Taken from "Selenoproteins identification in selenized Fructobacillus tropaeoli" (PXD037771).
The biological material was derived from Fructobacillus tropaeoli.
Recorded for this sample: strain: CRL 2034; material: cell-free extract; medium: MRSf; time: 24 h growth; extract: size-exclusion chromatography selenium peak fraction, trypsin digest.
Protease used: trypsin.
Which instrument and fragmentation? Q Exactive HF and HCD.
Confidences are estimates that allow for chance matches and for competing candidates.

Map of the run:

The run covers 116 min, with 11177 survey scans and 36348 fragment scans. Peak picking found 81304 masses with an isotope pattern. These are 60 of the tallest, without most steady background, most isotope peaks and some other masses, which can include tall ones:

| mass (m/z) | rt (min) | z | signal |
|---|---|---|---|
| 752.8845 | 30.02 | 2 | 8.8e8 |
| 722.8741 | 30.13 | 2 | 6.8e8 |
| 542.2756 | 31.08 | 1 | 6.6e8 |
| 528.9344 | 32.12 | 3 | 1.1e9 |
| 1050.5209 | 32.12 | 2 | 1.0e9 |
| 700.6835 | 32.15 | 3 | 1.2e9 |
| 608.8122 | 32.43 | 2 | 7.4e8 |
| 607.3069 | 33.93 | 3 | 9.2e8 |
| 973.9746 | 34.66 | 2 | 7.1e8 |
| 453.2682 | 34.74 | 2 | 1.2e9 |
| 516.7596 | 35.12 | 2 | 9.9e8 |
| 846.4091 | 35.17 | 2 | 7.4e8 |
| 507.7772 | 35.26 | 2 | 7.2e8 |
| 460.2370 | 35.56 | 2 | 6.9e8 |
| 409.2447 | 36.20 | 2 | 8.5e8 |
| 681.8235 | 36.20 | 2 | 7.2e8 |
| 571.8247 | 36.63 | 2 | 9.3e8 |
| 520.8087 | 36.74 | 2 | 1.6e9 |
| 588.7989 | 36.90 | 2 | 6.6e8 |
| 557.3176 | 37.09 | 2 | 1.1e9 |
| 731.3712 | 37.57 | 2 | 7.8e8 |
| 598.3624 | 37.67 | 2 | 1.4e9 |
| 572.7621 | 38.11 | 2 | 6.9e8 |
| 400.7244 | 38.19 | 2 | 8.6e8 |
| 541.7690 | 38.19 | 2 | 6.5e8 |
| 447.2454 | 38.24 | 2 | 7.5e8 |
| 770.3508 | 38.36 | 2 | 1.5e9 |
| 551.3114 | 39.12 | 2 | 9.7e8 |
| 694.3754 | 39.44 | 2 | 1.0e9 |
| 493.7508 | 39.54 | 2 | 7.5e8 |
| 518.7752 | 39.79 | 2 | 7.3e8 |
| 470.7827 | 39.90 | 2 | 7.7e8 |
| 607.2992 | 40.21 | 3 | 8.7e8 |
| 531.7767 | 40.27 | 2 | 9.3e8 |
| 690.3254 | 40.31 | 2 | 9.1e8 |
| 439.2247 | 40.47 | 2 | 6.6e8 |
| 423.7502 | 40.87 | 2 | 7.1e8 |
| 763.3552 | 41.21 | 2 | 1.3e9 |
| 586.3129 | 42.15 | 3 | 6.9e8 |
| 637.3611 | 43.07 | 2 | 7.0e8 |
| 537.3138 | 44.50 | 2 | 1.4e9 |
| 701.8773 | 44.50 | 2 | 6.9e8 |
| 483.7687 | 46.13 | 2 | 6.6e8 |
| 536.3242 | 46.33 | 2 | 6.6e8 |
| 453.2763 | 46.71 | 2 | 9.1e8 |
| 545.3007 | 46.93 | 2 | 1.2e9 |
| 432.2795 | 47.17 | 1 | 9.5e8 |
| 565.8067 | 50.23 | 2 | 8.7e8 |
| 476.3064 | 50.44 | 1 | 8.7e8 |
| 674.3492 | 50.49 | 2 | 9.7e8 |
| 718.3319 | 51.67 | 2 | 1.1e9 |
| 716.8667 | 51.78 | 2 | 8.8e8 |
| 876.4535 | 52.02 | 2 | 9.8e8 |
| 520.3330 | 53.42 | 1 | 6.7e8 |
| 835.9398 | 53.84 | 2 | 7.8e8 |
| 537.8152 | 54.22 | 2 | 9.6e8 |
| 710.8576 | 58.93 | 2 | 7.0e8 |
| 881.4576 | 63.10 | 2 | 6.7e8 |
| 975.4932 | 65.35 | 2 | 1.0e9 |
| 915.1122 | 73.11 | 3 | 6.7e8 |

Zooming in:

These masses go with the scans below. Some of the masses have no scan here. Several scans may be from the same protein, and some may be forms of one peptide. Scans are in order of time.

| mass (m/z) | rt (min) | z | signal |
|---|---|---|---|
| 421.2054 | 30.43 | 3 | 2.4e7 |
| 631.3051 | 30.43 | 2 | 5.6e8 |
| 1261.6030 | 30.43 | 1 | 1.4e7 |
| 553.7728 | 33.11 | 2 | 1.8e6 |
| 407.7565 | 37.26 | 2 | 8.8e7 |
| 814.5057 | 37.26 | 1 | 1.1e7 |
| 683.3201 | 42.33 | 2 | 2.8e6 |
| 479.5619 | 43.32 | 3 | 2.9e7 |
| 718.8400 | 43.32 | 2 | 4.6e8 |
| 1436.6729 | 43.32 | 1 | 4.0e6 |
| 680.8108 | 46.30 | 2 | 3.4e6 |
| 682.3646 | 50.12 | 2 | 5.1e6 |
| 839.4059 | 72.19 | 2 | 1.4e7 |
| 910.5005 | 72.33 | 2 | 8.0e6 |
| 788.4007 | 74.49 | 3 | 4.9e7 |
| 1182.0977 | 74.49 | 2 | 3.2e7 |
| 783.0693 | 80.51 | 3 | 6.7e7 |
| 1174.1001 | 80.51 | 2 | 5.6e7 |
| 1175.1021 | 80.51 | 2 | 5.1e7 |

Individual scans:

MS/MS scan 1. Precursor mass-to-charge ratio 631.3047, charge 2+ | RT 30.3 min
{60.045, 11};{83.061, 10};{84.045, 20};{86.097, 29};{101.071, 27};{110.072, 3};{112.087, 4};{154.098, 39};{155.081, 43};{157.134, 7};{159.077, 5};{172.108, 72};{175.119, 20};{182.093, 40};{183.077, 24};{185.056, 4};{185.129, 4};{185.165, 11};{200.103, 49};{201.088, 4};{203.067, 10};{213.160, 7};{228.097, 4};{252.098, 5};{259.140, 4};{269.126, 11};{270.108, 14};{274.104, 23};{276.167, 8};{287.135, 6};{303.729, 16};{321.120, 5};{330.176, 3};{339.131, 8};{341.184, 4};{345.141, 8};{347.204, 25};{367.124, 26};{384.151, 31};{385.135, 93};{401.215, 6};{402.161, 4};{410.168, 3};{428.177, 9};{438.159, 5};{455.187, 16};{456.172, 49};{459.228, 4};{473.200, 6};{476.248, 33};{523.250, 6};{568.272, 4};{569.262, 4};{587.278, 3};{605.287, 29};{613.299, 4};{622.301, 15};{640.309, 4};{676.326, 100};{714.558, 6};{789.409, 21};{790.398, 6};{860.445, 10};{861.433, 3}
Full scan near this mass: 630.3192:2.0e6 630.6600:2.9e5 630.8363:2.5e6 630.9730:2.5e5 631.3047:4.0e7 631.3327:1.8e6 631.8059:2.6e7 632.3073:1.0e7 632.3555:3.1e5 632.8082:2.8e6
Candidate peptides:
  QASDAIAEEATR	almost certain
Labelled peaks: 60.045 [imm. S] | 84.045 [imm. E-H2O] | 86.097 [imm. L/I] | 101.071 [a1+] | 112.087 [imm. R-NH3] | 157.134 [int AI-CO] | 159.077 [int AS] | 172.108 [a2+] | 175.119 [y1+] | 182.093 [b2-H2O+] | 183.077 [b2-NH3+] | 185.056 [int SD-H2O] | 185.129 [int AI] | 200.103 [b2+] | 201.088 [int AE] | 203.067 [int SD] | 259.140 [a3+] | 269.126 [b3-H2O+] | 270.108 [b3-NH3+] | 274.104 [int ASD] | 276.167 [y2+] | 287.135 [b3+] | 330.176 [y3-NH3+] | 345.141 [int ASDA] | 347.204 [y3+] | 384.151 [b4-H2O+] | 385.135 [b4-NH3+] | 402.161 [b4+] | 455.187 [b5-H2O+] | 456.172 [b5-NH3+] | 473.200 [b5+] | 476.248 [y4+] | 568.272 [b6-H2O+] | 569.262 [b6-NH3+] | 587.278 [y5-H2O+] | 605.287 [y5+] | 622.301 [parent-H2O++] | 676.326 [y6+] | 789.409 [y7+] | 860.445 [y8+]

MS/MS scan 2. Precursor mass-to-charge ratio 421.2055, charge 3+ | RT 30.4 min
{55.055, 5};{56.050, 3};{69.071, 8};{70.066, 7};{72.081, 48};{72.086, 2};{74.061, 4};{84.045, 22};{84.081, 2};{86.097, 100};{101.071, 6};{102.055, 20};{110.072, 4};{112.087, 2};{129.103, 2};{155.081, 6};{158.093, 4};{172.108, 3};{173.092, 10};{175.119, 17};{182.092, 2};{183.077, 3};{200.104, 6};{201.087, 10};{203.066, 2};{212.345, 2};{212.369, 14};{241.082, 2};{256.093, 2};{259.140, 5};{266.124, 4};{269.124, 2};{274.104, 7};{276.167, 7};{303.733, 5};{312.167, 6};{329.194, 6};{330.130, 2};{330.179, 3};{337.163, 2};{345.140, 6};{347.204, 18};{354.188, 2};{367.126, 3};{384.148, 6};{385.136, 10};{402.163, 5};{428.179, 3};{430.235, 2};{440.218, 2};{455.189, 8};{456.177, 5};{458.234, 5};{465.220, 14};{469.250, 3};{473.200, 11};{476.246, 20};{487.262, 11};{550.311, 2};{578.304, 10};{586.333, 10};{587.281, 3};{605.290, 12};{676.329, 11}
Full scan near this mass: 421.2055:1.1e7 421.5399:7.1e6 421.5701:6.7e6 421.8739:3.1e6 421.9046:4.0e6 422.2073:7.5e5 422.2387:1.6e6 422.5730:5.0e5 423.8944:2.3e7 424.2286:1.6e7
The same neutral mass as scan 1, at another charge and at about the same time. Shared peaks include scan 1's b4+, b5+, y1+, y2+, y3+, y4+, y5+ and y6+.
Candidate peptides:
  QASDAIAEEATR	almost certain
Labelled peaks: 74.061 [imm. T] | 84.045 [imm. E-H2O] | 86.097 [imm. L/I] | 101.071 [a1+] | 102.055 [imm. E] | 112.087 [imm. R-NH3] | 155.081 [int AT-H2O] | 158.093 [y1-NH3+] | 172.108 [a2+] | 173.092 [int AT] | 175.119 [y1+] | 182.092 [b2-H2O+] | 183.077 [b2-NH3+] | 200.104 [b2+] | 201.087 [int AE] | 203.066 [int SD] | 256.093 [int ASD-H2O] | 259.140 [a3+] | 269.124 [b3-H2O+] | 274.104 [int ASD] | 276.167 [y2+] | 329.194 [y3-H2O+] | 330.130 [int AEE] | 330.179 [y3-NH3+] | 345.140 [int ASDA] | 347.204 [y3+] | 384.148 [b4-H2O+] | 385.136 [b4-NH3+] | 402.163 [b4+] | 455.189 [b5-H2O+] | 456.177 [b5-NH3+] | 458.234 [y4-H2O+] | 473.200 [b5+] | 476.246 [y4+] | 587.281 [y5-H2O+] | 605.290 [y5+] | 676.329 [y6+]
Probable second peptide in the scan: HQAQIVVGTPGR, 3+, precursor 421.57. Ions: 266.124 [b2+] | 337.163 [b3+] | 465.220 [b4+] | 487.262 [y5+] | 578.304 [b5+] | 586.333 [y6+]

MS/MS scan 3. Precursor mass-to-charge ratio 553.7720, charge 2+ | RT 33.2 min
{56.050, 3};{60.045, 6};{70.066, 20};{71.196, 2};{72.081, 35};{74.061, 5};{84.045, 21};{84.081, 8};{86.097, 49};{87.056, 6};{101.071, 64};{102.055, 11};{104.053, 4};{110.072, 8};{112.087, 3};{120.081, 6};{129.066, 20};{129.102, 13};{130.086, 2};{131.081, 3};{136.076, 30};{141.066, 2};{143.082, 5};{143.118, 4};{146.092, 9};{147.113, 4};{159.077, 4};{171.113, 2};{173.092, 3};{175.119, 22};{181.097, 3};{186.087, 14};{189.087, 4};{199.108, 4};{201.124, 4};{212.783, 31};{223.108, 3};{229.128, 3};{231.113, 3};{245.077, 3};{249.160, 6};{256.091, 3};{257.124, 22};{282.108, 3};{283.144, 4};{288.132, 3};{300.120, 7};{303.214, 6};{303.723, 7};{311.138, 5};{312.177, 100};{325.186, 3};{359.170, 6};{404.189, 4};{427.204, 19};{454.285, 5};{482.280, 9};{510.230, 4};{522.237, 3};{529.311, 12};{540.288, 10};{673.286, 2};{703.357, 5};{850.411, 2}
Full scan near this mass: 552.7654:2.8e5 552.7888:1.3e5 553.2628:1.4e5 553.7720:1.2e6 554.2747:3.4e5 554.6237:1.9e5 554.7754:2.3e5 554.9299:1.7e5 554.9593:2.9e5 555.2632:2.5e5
Candidate peptides:
  AGQFYIN[+0.9840]HR	almost certain
Labelled peaks: 84.045 [imm. Q-NH3] | 86.097 [imm. L/I] | 101.071 [a2+] | 110.072 [imm. H] | 112.087 [imm. R-NH3] | 120.081 [imm. F] | 129.066 [b2+] | 136.076 [imm. Y] | 175.119 [y1+] | 186.087 [int GQ] | 229.128 [a3+] | 257.124 [b3+] | 283.144 [int FY-CO] | 311.138 [int FY] | 312.177 [y2+] | 404.189 [b4+] | 427.204 [y3+] | 540.288 [y4+] | 703.357 [y5+] | 850.411 [y6+]

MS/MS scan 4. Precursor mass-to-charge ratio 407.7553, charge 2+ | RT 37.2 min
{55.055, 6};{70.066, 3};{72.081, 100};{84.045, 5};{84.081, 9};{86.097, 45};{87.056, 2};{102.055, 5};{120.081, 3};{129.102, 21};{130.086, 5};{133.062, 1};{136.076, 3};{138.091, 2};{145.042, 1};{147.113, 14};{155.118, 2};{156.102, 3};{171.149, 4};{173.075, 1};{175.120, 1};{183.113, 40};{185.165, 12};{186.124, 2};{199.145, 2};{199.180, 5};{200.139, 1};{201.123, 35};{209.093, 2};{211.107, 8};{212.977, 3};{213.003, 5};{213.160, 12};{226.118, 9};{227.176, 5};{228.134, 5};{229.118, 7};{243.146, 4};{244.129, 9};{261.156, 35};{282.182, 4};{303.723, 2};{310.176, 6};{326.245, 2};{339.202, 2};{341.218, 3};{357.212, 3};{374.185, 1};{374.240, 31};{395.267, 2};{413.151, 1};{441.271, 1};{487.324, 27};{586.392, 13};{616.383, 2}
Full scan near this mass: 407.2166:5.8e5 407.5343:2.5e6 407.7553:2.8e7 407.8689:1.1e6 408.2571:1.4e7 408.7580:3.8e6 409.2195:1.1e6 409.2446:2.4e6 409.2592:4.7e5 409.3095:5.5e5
Candidate peptides:
  EVVLLNK	almost certain
Labelled peaks: 72.081 [imm. V] | 84.045 [imm. E-H2O] | 84.081 [imm. K-NH3] | 86.097 [imm. L/I] | 87.056 [imm. N] | 102.055 [a1+] | 129.102 [y1-H2O+] | 130.086 [y1-NH3+] | 147.113 [y1+] | 171.149 [int VV-CO] | 185.165 [int VL-CO] | 199.145 [int VV] | 199.180 [int LL-CO] | 200.139 [int LN-CO] | 201.123 [a2+] | 211.107 [b2-H2O+] | 213.160 [int VL] | 227.176 [int LL] | 228.134 [int LN] | 229.118 [b2+] | 243.146 [y2-H2O+] | 244.129 [y2-NH3+] | 261.156 [y2+] | 310.176 [b3-H2O+] | 326.245 [int VLL] | 341.218 [int LLN] | 357.212 [y3-NH3+] | 374.240 [y3+] | 441.271 [b4+] | 487.324 [y4+] | 586.392 [y5+]

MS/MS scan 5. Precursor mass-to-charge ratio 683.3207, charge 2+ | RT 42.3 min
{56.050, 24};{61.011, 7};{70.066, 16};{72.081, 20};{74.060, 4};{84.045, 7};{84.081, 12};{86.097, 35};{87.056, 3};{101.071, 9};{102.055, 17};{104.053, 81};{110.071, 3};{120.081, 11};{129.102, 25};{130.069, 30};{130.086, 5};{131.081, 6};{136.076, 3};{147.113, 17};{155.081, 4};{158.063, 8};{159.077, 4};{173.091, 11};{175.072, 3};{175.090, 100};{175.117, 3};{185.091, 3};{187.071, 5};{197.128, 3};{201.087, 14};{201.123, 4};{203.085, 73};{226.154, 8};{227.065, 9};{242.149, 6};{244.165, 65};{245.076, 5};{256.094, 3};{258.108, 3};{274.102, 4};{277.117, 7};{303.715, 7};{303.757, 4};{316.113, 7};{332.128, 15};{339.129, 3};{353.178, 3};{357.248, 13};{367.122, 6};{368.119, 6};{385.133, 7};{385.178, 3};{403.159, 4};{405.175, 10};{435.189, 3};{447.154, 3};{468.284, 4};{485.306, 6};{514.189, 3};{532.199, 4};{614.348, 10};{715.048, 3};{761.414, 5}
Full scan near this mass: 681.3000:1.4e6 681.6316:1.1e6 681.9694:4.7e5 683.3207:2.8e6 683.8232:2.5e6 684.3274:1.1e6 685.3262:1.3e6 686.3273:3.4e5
Candidate peptides:
  MAEDGTFEQLPK	almost certain
Labelled peaks: 70.066 [imm. P] | 74.060 [imm. T] | 84.045 [imm. E-H2O] | 84.081 [imm. K-NH3] | 86.097 [imm. L/I] | 101.071 [imm. Q] | 102.055 [imm. E] | 104.053 [imm. M] | 120.081 [imm. F] | 129.102 [y1-H2O+] | 130.086 [y1-NH3+] | 131.081 [int GT-CO] | 147.113 [y1+] | 159.077 [int GT] | 173.091 [int AE-CO] | 175.090 [a2+] | 201.087 [int AE] | 203.085 [b2+] | 226.154 [y2-H2O+] | 227.065 [int ED-H2O] | 242.149 [int QL] | 244.165 [y2+] | 245.076 [int ED] | 256.094 [int DGT-H2O] | 258.108 [int EQ] | 274.102 [int DGT] | 277.117 [int FE] | 316.113 [int AED] | 332.128 [b3+] | 357.248 [y3+] | 405.175 [int FEQ] | 435.189 [int GTFE] | 447.154 [b4+] | 468.284 [y4-NH3+] | 485.306 [y4+] | 614.348 [y5+] | 761.414 [y6+]

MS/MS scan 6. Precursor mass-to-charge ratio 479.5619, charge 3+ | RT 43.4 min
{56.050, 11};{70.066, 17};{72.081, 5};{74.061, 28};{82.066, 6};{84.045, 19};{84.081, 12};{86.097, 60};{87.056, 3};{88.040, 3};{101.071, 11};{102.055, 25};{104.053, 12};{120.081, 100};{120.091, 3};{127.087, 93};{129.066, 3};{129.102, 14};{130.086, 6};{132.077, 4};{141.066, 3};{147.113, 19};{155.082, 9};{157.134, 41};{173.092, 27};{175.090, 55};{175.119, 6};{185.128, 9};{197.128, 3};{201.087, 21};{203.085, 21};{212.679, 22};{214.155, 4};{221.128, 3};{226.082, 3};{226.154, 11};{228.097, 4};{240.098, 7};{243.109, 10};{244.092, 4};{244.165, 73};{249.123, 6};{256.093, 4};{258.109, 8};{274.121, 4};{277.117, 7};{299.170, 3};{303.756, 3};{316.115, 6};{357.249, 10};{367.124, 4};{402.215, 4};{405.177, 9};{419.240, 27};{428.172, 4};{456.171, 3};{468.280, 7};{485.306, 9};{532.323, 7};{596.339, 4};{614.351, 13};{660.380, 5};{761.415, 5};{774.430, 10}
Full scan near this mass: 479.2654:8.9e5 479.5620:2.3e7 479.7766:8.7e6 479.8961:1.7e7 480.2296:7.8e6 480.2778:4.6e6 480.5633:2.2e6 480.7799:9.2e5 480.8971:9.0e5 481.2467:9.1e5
Compared with scan 5, this peptide measures about 71.04 Da heavier. Recurring here: scan 5's y1+, y2+, y3+, y4+, y5+ and y6+. Shifted by that mass: scan 5's b2+ to 274.121 (b3+ here).
Candidate peptides:
  AMAEDGTFEQLPK	almost certain
Labelled peaks: 70.066 [imm. P] | 74.061 [y1++] | 84.045 [imm. E-H2O] | 84.081 [imm. K-NH3] | 86.097 [imm. L/I] | 88.040 [imm. D] | 101.071 [imm. Q] | 102.055 [imm. E] | 104.053 [imm. M] | 120.081 [imm. F] | 129.102 [y1-H2O+] | 130.086 [y1-NH3+] | 147.113 [y1+] | 173.092 [int AE-CO] | 175.090 [a2+] | 201.087 [int AE] | 203.085 [b2+] | 221.128 [int TF-CO] | 226.154 [y2-H2O+] | 240.098 [int EQ-H2O] | 244.165 [y2+] | 249.123 [int TF] | 258.109 [int EQ] | 274.121 [b3+] | 277.117 [int FE] | 316.115 [int AED] | 357.249 [y3+] | 405.177 [int FEQ] | 468.280 [y4-NH3+] | 485.306 [y4+] | 596.339 [y5-H2O+] | 614.351 [y5+] | 761.415 [y6+]

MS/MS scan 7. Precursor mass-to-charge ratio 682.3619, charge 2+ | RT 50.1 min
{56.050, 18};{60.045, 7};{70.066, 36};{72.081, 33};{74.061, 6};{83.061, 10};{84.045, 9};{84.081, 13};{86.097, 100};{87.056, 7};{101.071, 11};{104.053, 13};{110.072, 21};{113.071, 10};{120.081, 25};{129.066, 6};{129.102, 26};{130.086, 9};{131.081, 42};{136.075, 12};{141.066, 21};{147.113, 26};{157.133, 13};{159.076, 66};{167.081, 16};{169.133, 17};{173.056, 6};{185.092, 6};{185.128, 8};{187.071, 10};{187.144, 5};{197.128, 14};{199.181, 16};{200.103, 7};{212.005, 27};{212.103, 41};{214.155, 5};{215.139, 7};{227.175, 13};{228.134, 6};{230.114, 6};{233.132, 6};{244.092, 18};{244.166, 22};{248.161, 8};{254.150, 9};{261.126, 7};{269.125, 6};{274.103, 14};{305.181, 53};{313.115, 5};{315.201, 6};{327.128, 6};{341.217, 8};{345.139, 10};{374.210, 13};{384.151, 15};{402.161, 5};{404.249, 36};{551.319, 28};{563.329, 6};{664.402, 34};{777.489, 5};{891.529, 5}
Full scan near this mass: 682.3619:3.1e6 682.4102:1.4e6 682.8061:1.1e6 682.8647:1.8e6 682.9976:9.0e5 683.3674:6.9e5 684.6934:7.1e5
Candidate peptides:
  ASADGANILFVGTK	almost certain
Labelled peaks: 60.045 [imm. S] | 72.081 [imm. V] | 74.061 [imm. T] | 84.081 [imm. K-NH3] | 86.097 [imm. L/I] | 87.056 [imm. N] | 101.071 [int GA-CO] | 120.081 [imm. F] | 129.066 [int GA] | 129.102 [y1-H2O+] | 130.086 [y1-NH3+] | 131.081 [a2+] | 141.066 [b2-H2O+] | 147.113 [y1+] | 159.076 [b2+] | 173.056 [int DG] | 187.071 [int AD] | 199.181 [int IL-CO] | 212.103 [b3-H2O+] | 227.175 [int IL] | 228.134 [int NI] | 230.114 [b3+] | 244.092 [int ADG] | 248.161 [y2+] | 274.103 [int SAD] | 305.181 [y3+] | 327.128 [b4-H2O+] | 341.217 [int NIL] | 345.139 [b4+] | 384.151 [b5-H2O+] | 402.161 [b5+] | 404.249 [y4+] | 551.319 [y5+] | 664.402 [y6+] | 777.489 [y7+] | 891.529 [y8+]

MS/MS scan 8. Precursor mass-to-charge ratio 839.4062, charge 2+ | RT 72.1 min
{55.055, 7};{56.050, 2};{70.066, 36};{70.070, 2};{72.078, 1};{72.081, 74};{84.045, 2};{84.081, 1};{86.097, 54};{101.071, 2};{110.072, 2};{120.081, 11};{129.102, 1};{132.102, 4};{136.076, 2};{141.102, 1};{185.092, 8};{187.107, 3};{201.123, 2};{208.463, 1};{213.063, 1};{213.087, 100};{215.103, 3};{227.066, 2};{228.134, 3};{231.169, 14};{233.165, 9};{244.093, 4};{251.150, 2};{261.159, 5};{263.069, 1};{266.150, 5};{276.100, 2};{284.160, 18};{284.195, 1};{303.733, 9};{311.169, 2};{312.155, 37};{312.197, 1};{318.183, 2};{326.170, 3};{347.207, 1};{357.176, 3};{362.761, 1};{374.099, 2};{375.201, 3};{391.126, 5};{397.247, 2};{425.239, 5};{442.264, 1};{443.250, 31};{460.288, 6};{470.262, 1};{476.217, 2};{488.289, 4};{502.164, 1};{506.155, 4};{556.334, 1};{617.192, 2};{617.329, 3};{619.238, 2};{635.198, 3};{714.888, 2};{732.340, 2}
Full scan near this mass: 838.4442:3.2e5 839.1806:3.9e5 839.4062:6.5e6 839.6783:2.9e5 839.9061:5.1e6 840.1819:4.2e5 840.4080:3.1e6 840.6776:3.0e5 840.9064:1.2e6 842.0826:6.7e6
Candidate peptides:
  FLGGIEDM[+15.9949]QDLPDVL	almost certain
Labelled peaks: 70.066 [imm. P] | 72.081 [imm. V] | 84.045 [imm. E-H2O] | 86.097 [imm. L/I] | 101.071 [imm. Q] | 120.081 [imm. F] | 132.102 [y1+] | 185.092 [int PD-CO] | 187.107 [int DV-CO] | 213.087 [int PD] | 215.103 [int DV] | 228.134 [int LGG] | 231.169 [y2+] | 233.165 [a2+] | 244.093 [int QD] | 261.159 [b2+] | 263.069 [int DM[+15.9949]] | 276.100 [int M[+15.9949]Q] | 312.155 [int PDV] | 318.183 [b3+] | 326.170 [int DLP] | 347.207 [a4+] | 357.176 [int QDL] | 375.201 [b4+] | 391.126 [int DM[+15.9949]Q] | 425.239 [y4-H2O+] | 443.250 [y4+] | 488.289 [b5+] | 506.155 [int DM[+15.9949]QD] | 556.334 [y5+] | 617.329 [b6+]

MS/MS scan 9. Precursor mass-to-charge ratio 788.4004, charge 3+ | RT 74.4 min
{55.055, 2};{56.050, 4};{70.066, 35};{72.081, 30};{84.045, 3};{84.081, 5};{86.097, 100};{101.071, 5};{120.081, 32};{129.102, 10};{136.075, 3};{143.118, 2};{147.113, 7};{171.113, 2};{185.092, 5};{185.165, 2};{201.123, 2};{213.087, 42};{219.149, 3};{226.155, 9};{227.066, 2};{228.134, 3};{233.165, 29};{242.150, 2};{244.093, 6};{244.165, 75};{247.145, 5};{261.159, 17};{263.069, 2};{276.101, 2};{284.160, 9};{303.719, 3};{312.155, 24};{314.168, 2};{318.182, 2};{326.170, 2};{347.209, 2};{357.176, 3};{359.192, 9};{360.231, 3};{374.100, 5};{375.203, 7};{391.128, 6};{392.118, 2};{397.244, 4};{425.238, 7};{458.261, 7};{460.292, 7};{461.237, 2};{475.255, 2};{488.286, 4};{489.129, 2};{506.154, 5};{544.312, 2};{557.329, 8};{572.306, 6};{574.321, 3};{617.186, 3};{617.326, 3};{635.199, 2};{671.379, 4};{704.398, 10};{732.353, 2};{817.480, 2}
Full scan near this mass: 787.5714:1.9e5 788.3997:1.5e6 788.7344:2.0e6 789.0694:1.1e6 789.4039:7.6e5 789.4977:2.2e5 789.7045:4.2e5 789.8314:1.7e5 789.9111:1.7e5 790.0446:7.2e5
Compared with scan 8, this peptide measures about 685.38 Da heavier. Shared peaks include that scan's b2+, b3+, b4+, b5+ and b6+. Shifted by that mass: that scan's y1+ to 817.480 (y7+ here).
Candidate peptides:
  FLGGIEDM[+15.9949]QDLPDVLFVVDPK	almost certain
Labelled peaks: 70.066 [imm. P] | 72.081 [imm. V] | 84.045 [imm. E-H2O] | 84.081 [imm. K-NH3] | 86.097 [imm. L/I] | 101.071 [imm. Q] | 120.081 [imm. F] | 129.102 [y1-H2O+] | 143.118 [int LG-CO] | 147.113 [y1+] | 171.113 [int LG] | 185.092 [int PD-CO] | 213.087 [int PD] | 219.149 [int FV-CO] | 226.155 [y2-H2O+] | 228.134 [int LGG] | 233.165 [a2+] | 244.093 [int QD] | 244.165 [y2+] | 247.145 [int FV] | 261.159 [b2+] | 263.069 [int DM[+15.9949]] | 276.101 [int M[+15.9949]Q] | 312.155 [int PDV] | 318.182 [b3+] | 326.170 [int DLP] | 347.209 [a4+] | 357.176 [int QDL] | 359.192 [y3+] | 360.231 [int VLF] | 375.203 [b4+] | 391.128 [int DM[+15.9949]Q] | 425.238 [int LPDV] | 458.261 [y4+] | 460.292 [a5+] | 461.237 [int FVVD] | 475.255 [int DVLF] | 488.286 [b5+] | 506.154 [int DM[+15.9949]QD] | 557.329 [y5+] | 572.306 [int PDVLF] | 617.326 [b6+] | 671.379 [int PDVLFV] | 704.398 [y6+] | 732.353 [b7+] | 817.480 [y7+]

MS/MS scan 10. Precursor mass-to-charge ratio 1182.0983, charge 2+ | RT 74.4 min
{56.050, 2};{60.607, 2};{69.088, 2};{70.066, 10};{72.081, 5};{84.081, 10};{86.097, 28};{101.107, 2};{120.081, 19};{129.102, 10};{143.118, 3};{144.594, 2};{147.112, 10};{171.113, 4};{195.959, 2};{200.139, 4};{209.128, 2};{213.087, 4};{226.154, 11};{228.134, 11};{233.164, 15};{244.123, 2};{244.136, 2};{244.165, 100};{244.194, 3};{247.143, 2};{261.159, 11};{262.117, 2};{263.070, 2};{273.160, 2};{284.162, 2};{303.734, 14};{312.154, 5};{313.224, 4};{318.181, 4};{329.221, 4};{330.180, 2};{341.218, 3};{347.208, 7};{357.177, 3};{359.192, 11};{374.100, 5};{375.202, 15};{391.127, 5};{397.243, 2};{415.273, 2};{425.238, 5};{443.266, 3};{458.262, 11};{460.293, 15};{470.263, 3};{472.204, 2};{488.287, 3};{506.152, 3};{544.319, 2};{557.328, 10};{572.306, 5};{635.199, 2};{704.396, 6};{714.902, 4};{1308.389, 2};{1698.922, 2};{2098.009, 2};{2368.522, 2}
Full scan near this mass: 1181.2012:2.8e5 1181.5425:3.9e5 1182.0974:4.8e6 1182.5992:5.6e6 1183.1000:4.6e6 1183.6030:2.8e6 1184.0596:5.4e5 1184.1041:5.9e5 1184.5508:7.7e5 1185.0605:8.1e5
The same neutral mass as scan 9, at another charge and at about the same time. Recurring here: that scan's b4+, b5+, y1+, y2+, y3+, y4+, y5+ and y6+.
Candidate peptides:
  FLGGIEDM[+15.9949]QDLPDVLFVVDPK	almost certain
Labelled peaks: 70.066 [imm. P] | 72.081 [imm. V] | 84.081 [imm. K-NH3] | 86.097 [imm. L/I] | 101.107 [imm. K] | 120.081 [imm. F] | 129.102 [y1-H2O+] | 143.118 [int LG-CO] | 147.112 [y1+] | 171.113 [int LG] | 213.087 [int PD] | 226.154 [y2-H2O+] | 228.134 [int LGG] | 233.164 [a2+] | 244.165 [y2+] | 247.143 [int FV] | 261.159 [b2+] | 263.070 [int DM[+15.9949]] | 312.154 [int PDV] | 318.181 [b3+] | 341.218 [int LGGI] | 347.208 [a4+] | 357.177 [int QDL] | 359.192 [y3+] | 375.202 [b4+] | 391.127 [int DM[+15.9949]Q] | 425.238 [int LPDV] | 458.262 [y4+] | 460.293 [a5+] | 488.287 [b5+] | 506.152 [int DM[+15.9949]QD] | 557.328 [y5+] | 572.306 [int PDVLF] | 704.396 [y6+]

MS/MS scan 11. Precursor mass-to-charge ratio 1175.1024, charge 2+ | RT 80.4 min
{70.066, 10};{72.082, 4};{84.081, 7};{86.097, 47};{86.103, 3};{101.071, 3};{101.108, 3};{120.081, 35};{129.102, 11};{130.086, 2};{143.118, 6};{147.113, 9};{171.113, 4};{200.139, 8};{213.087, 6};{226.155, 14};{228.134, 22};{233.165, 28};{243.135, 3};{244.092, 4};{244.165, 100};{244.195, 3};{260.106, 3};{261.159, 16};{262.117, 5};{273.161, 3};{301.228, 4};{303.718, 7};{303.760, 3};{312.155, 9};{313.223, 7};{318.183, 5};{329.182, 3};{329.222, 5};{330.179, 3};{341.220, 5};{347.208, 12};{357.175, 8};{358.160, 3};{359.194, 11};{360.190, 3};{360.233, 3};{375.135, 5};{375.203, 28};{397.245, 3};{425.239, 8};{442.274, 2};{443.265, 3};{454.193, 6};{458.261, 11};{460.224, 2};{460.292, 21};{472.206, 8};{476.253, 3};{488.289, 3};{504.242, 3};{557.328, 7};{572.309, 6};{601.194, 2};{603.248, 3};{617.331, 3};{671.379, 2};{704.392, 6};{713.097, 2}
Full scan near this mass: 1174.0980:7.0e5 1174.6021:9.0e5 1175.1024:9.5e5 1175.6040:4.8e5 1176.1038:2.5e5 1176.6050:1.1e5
Candidate peptides:
  FLGGIEDMQDLPDVLFVVDPK at M+2	almost certain
Labelled peaks: 70.066 [imm. P] | 72.082 [imm. V] | 84.081 [imm. K-NH3] | 86.097 [imm. L/I] | 101.071 [imm. Q] | 101.108 [imm. K] | 120.081 [imm. F] | 129.102 [y1-H2O+] | 130.086 [y1-NH3+] | 143.118 [int LG-CO] | 147.113 [y1+] | 171.113 [int LG] | 213.087 [int PD] | 226.155 [y2-H2O+] | 228.134 [int LGG] | 233.165 [a2+] | 243.135 [int IE] | 244.092 [int QD] | 244.165 [y2+] | 260.106 [int MQ] | 261.159 [b2+] | 312.155 [int PDV] | 318.183 [b3+] | 341.220 [int LGGI] | 347.208 [a4+] | 357.175 [int QDL] | 358.160 [int IED] | 359.194 [y3+] | 375.135 [int DMQ] | 375.203 [b4+] | 425.239 [int LPDV] | 458.261 [y4+] | 460.292 [a5+] | 488.289 [b5+] | 557.328 [y5+] | 572.309 [int PDVLF] | 617.331 [b6+] | 671.379 [int PDVLFV] | 704.392 [y6+]

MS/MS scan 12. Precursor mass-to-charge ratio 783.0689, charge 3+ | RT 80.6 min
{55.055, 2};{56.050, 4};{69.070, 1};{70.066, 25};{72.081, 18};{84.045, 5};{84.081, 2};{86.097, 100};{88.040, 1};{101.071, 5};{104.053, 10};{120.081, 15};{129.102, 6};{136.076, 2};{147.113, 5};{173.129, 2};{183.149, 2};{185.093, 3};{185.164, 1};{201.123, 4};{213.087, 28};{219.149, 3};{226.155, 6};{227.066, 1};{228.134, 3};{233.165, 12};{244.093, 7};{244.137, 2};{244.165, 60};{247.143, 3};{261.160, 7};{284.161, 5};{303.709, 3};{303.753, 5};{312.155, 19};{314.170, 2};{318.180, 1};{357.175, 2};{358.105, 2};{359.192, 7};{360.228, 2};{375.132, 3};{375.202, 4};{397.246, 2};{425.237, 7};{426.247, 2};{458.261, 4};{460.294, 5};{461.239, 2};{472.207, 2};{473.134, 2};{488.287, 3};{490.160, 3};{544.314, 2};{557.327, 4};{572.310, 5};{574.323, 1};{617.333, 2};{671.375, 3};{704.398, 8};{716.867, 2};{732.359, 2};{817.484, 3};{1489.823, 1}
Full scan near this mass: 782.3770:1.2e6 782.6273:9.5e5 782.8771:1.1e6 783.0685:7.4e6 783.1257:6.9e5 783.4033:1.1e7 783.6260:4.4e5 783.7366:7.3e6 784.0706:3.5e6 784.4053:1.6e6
Against scan 9, this peptide measures about 15.99 Da lighter. The peaks in common include scan 9's b7+, y1+, y2+, y3+, y4+, y5+, y6+ and y7+.
Candidate peptides:
  FLGGIEDMQDLPDVLFVVDPK	almost certain
Labelled peaks: 70.066 [imm. P] | 72.081 [imm. V] | 84.045 [imm. E-H2O] | 84.081 [imm. K-NH3] | 86.097 [imm. L/I] | 88.040 [imm. D] | 101.071 [imm. Q] | 104.053 [imm. M] | 120.081 [imm. F] | 129.102 [y1-H2O+] | 147.113 [y1+] | 185.093 [int PD-CO] | 213.087 [int PD] | 219.149 [int FV-CO] | 226.155 [y2-H2O+] | 228.134 [int LGG] | 233.165 [a2+] | 244.093 [int QD] | 244.165 [y2+] | 247.143 [int FV] | 261.160 [b2+] | 312.155 [int PDV] | 314.170 [int VVD] | 318.180 [b3+] | 357.175 [int QDL] | 359.192 [y3+] | 360.228 [int VLF] | 375.132 [int DMQ] | 375.202 [b4+] | 425.237 [int LPDV] | 458.261 [y4+] | 460.294 [a5+] | 461.239 [int FVVD] | 488.287 [b5+] | 490.160 [int DMQD] | 557.327 [y5+] | 572.310 [int PDVLF] | 617.333 [b6+] | 671.375 [int PDVLFV] | 704.398 [y6+] | 732.359 [b7+] | 817.484 [y7+]

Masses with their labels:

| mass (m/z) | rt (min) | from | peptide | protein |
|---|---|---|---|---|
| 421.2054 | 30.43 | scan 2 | QASDAIAEEATR | rpsB |
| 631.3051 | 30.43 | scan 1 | QASDAIAEEATR | rpsB |
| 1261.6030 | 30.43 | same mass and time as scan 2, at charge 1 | QASDAIAEEATR | rpsB |
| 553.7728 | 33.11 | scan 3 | AGQFYIN[+0.9840]HR | rpsB |
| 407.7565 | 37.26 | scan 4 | EVVLLNK | rpsB |
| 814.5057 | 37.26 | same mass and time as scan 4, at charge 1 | EVVLLNK | rpsB |
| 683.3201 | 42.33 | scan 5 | MAEDGTFEQLPK | rpsB |
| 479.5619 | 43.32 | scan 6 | AMAEDGTFEQLPK | rpsB |
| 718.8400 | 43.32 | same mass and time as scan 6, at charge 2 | AMAEDGTFEQLPK | rpsB |
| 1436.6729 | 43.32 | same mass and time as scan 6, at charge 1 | AMAEDGTFEQLPK | rpsB |
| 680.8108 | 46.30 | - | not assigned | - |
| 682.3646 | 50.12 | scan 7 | ASADGANILFVGTK | rpsB |
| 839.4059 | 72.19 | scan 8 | FLGGIEDM[+15.9949]QDLPDVL | rpsB |
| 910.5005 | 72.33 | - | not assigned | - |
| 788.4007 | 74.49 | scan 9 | FLGGIEDM[+15.9949]QDLPDVLFVVDPK | rpsB |
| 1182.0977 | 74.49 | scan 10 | FLGGIEDM[+15.9949]QDLPDVLFVVDPK | rpsB |
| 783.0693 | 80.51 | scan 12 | FLGGIEDMQDLPDVLFVVDPK | rpsB |
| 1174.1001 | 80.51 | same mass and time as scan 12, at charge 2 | FLGGIEDMQDLPDVLFVVDPK | rpsB |
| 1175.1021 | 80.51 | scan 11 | FLGGIEDMQDLPDVLFVVDPK at M+2 | rpsB |

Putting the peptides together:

- Scans 1, 2, 3, 4, 5, 6, 7, 8, 9, 10, 11 and 12: 8 peptides of Small ribosomal subunit protein uS2 (rpsB, A0A3F3H1K1). These scans cover residues 60-73, 75-95, 119-131, 133-139 and 147-167 of its 257 residues.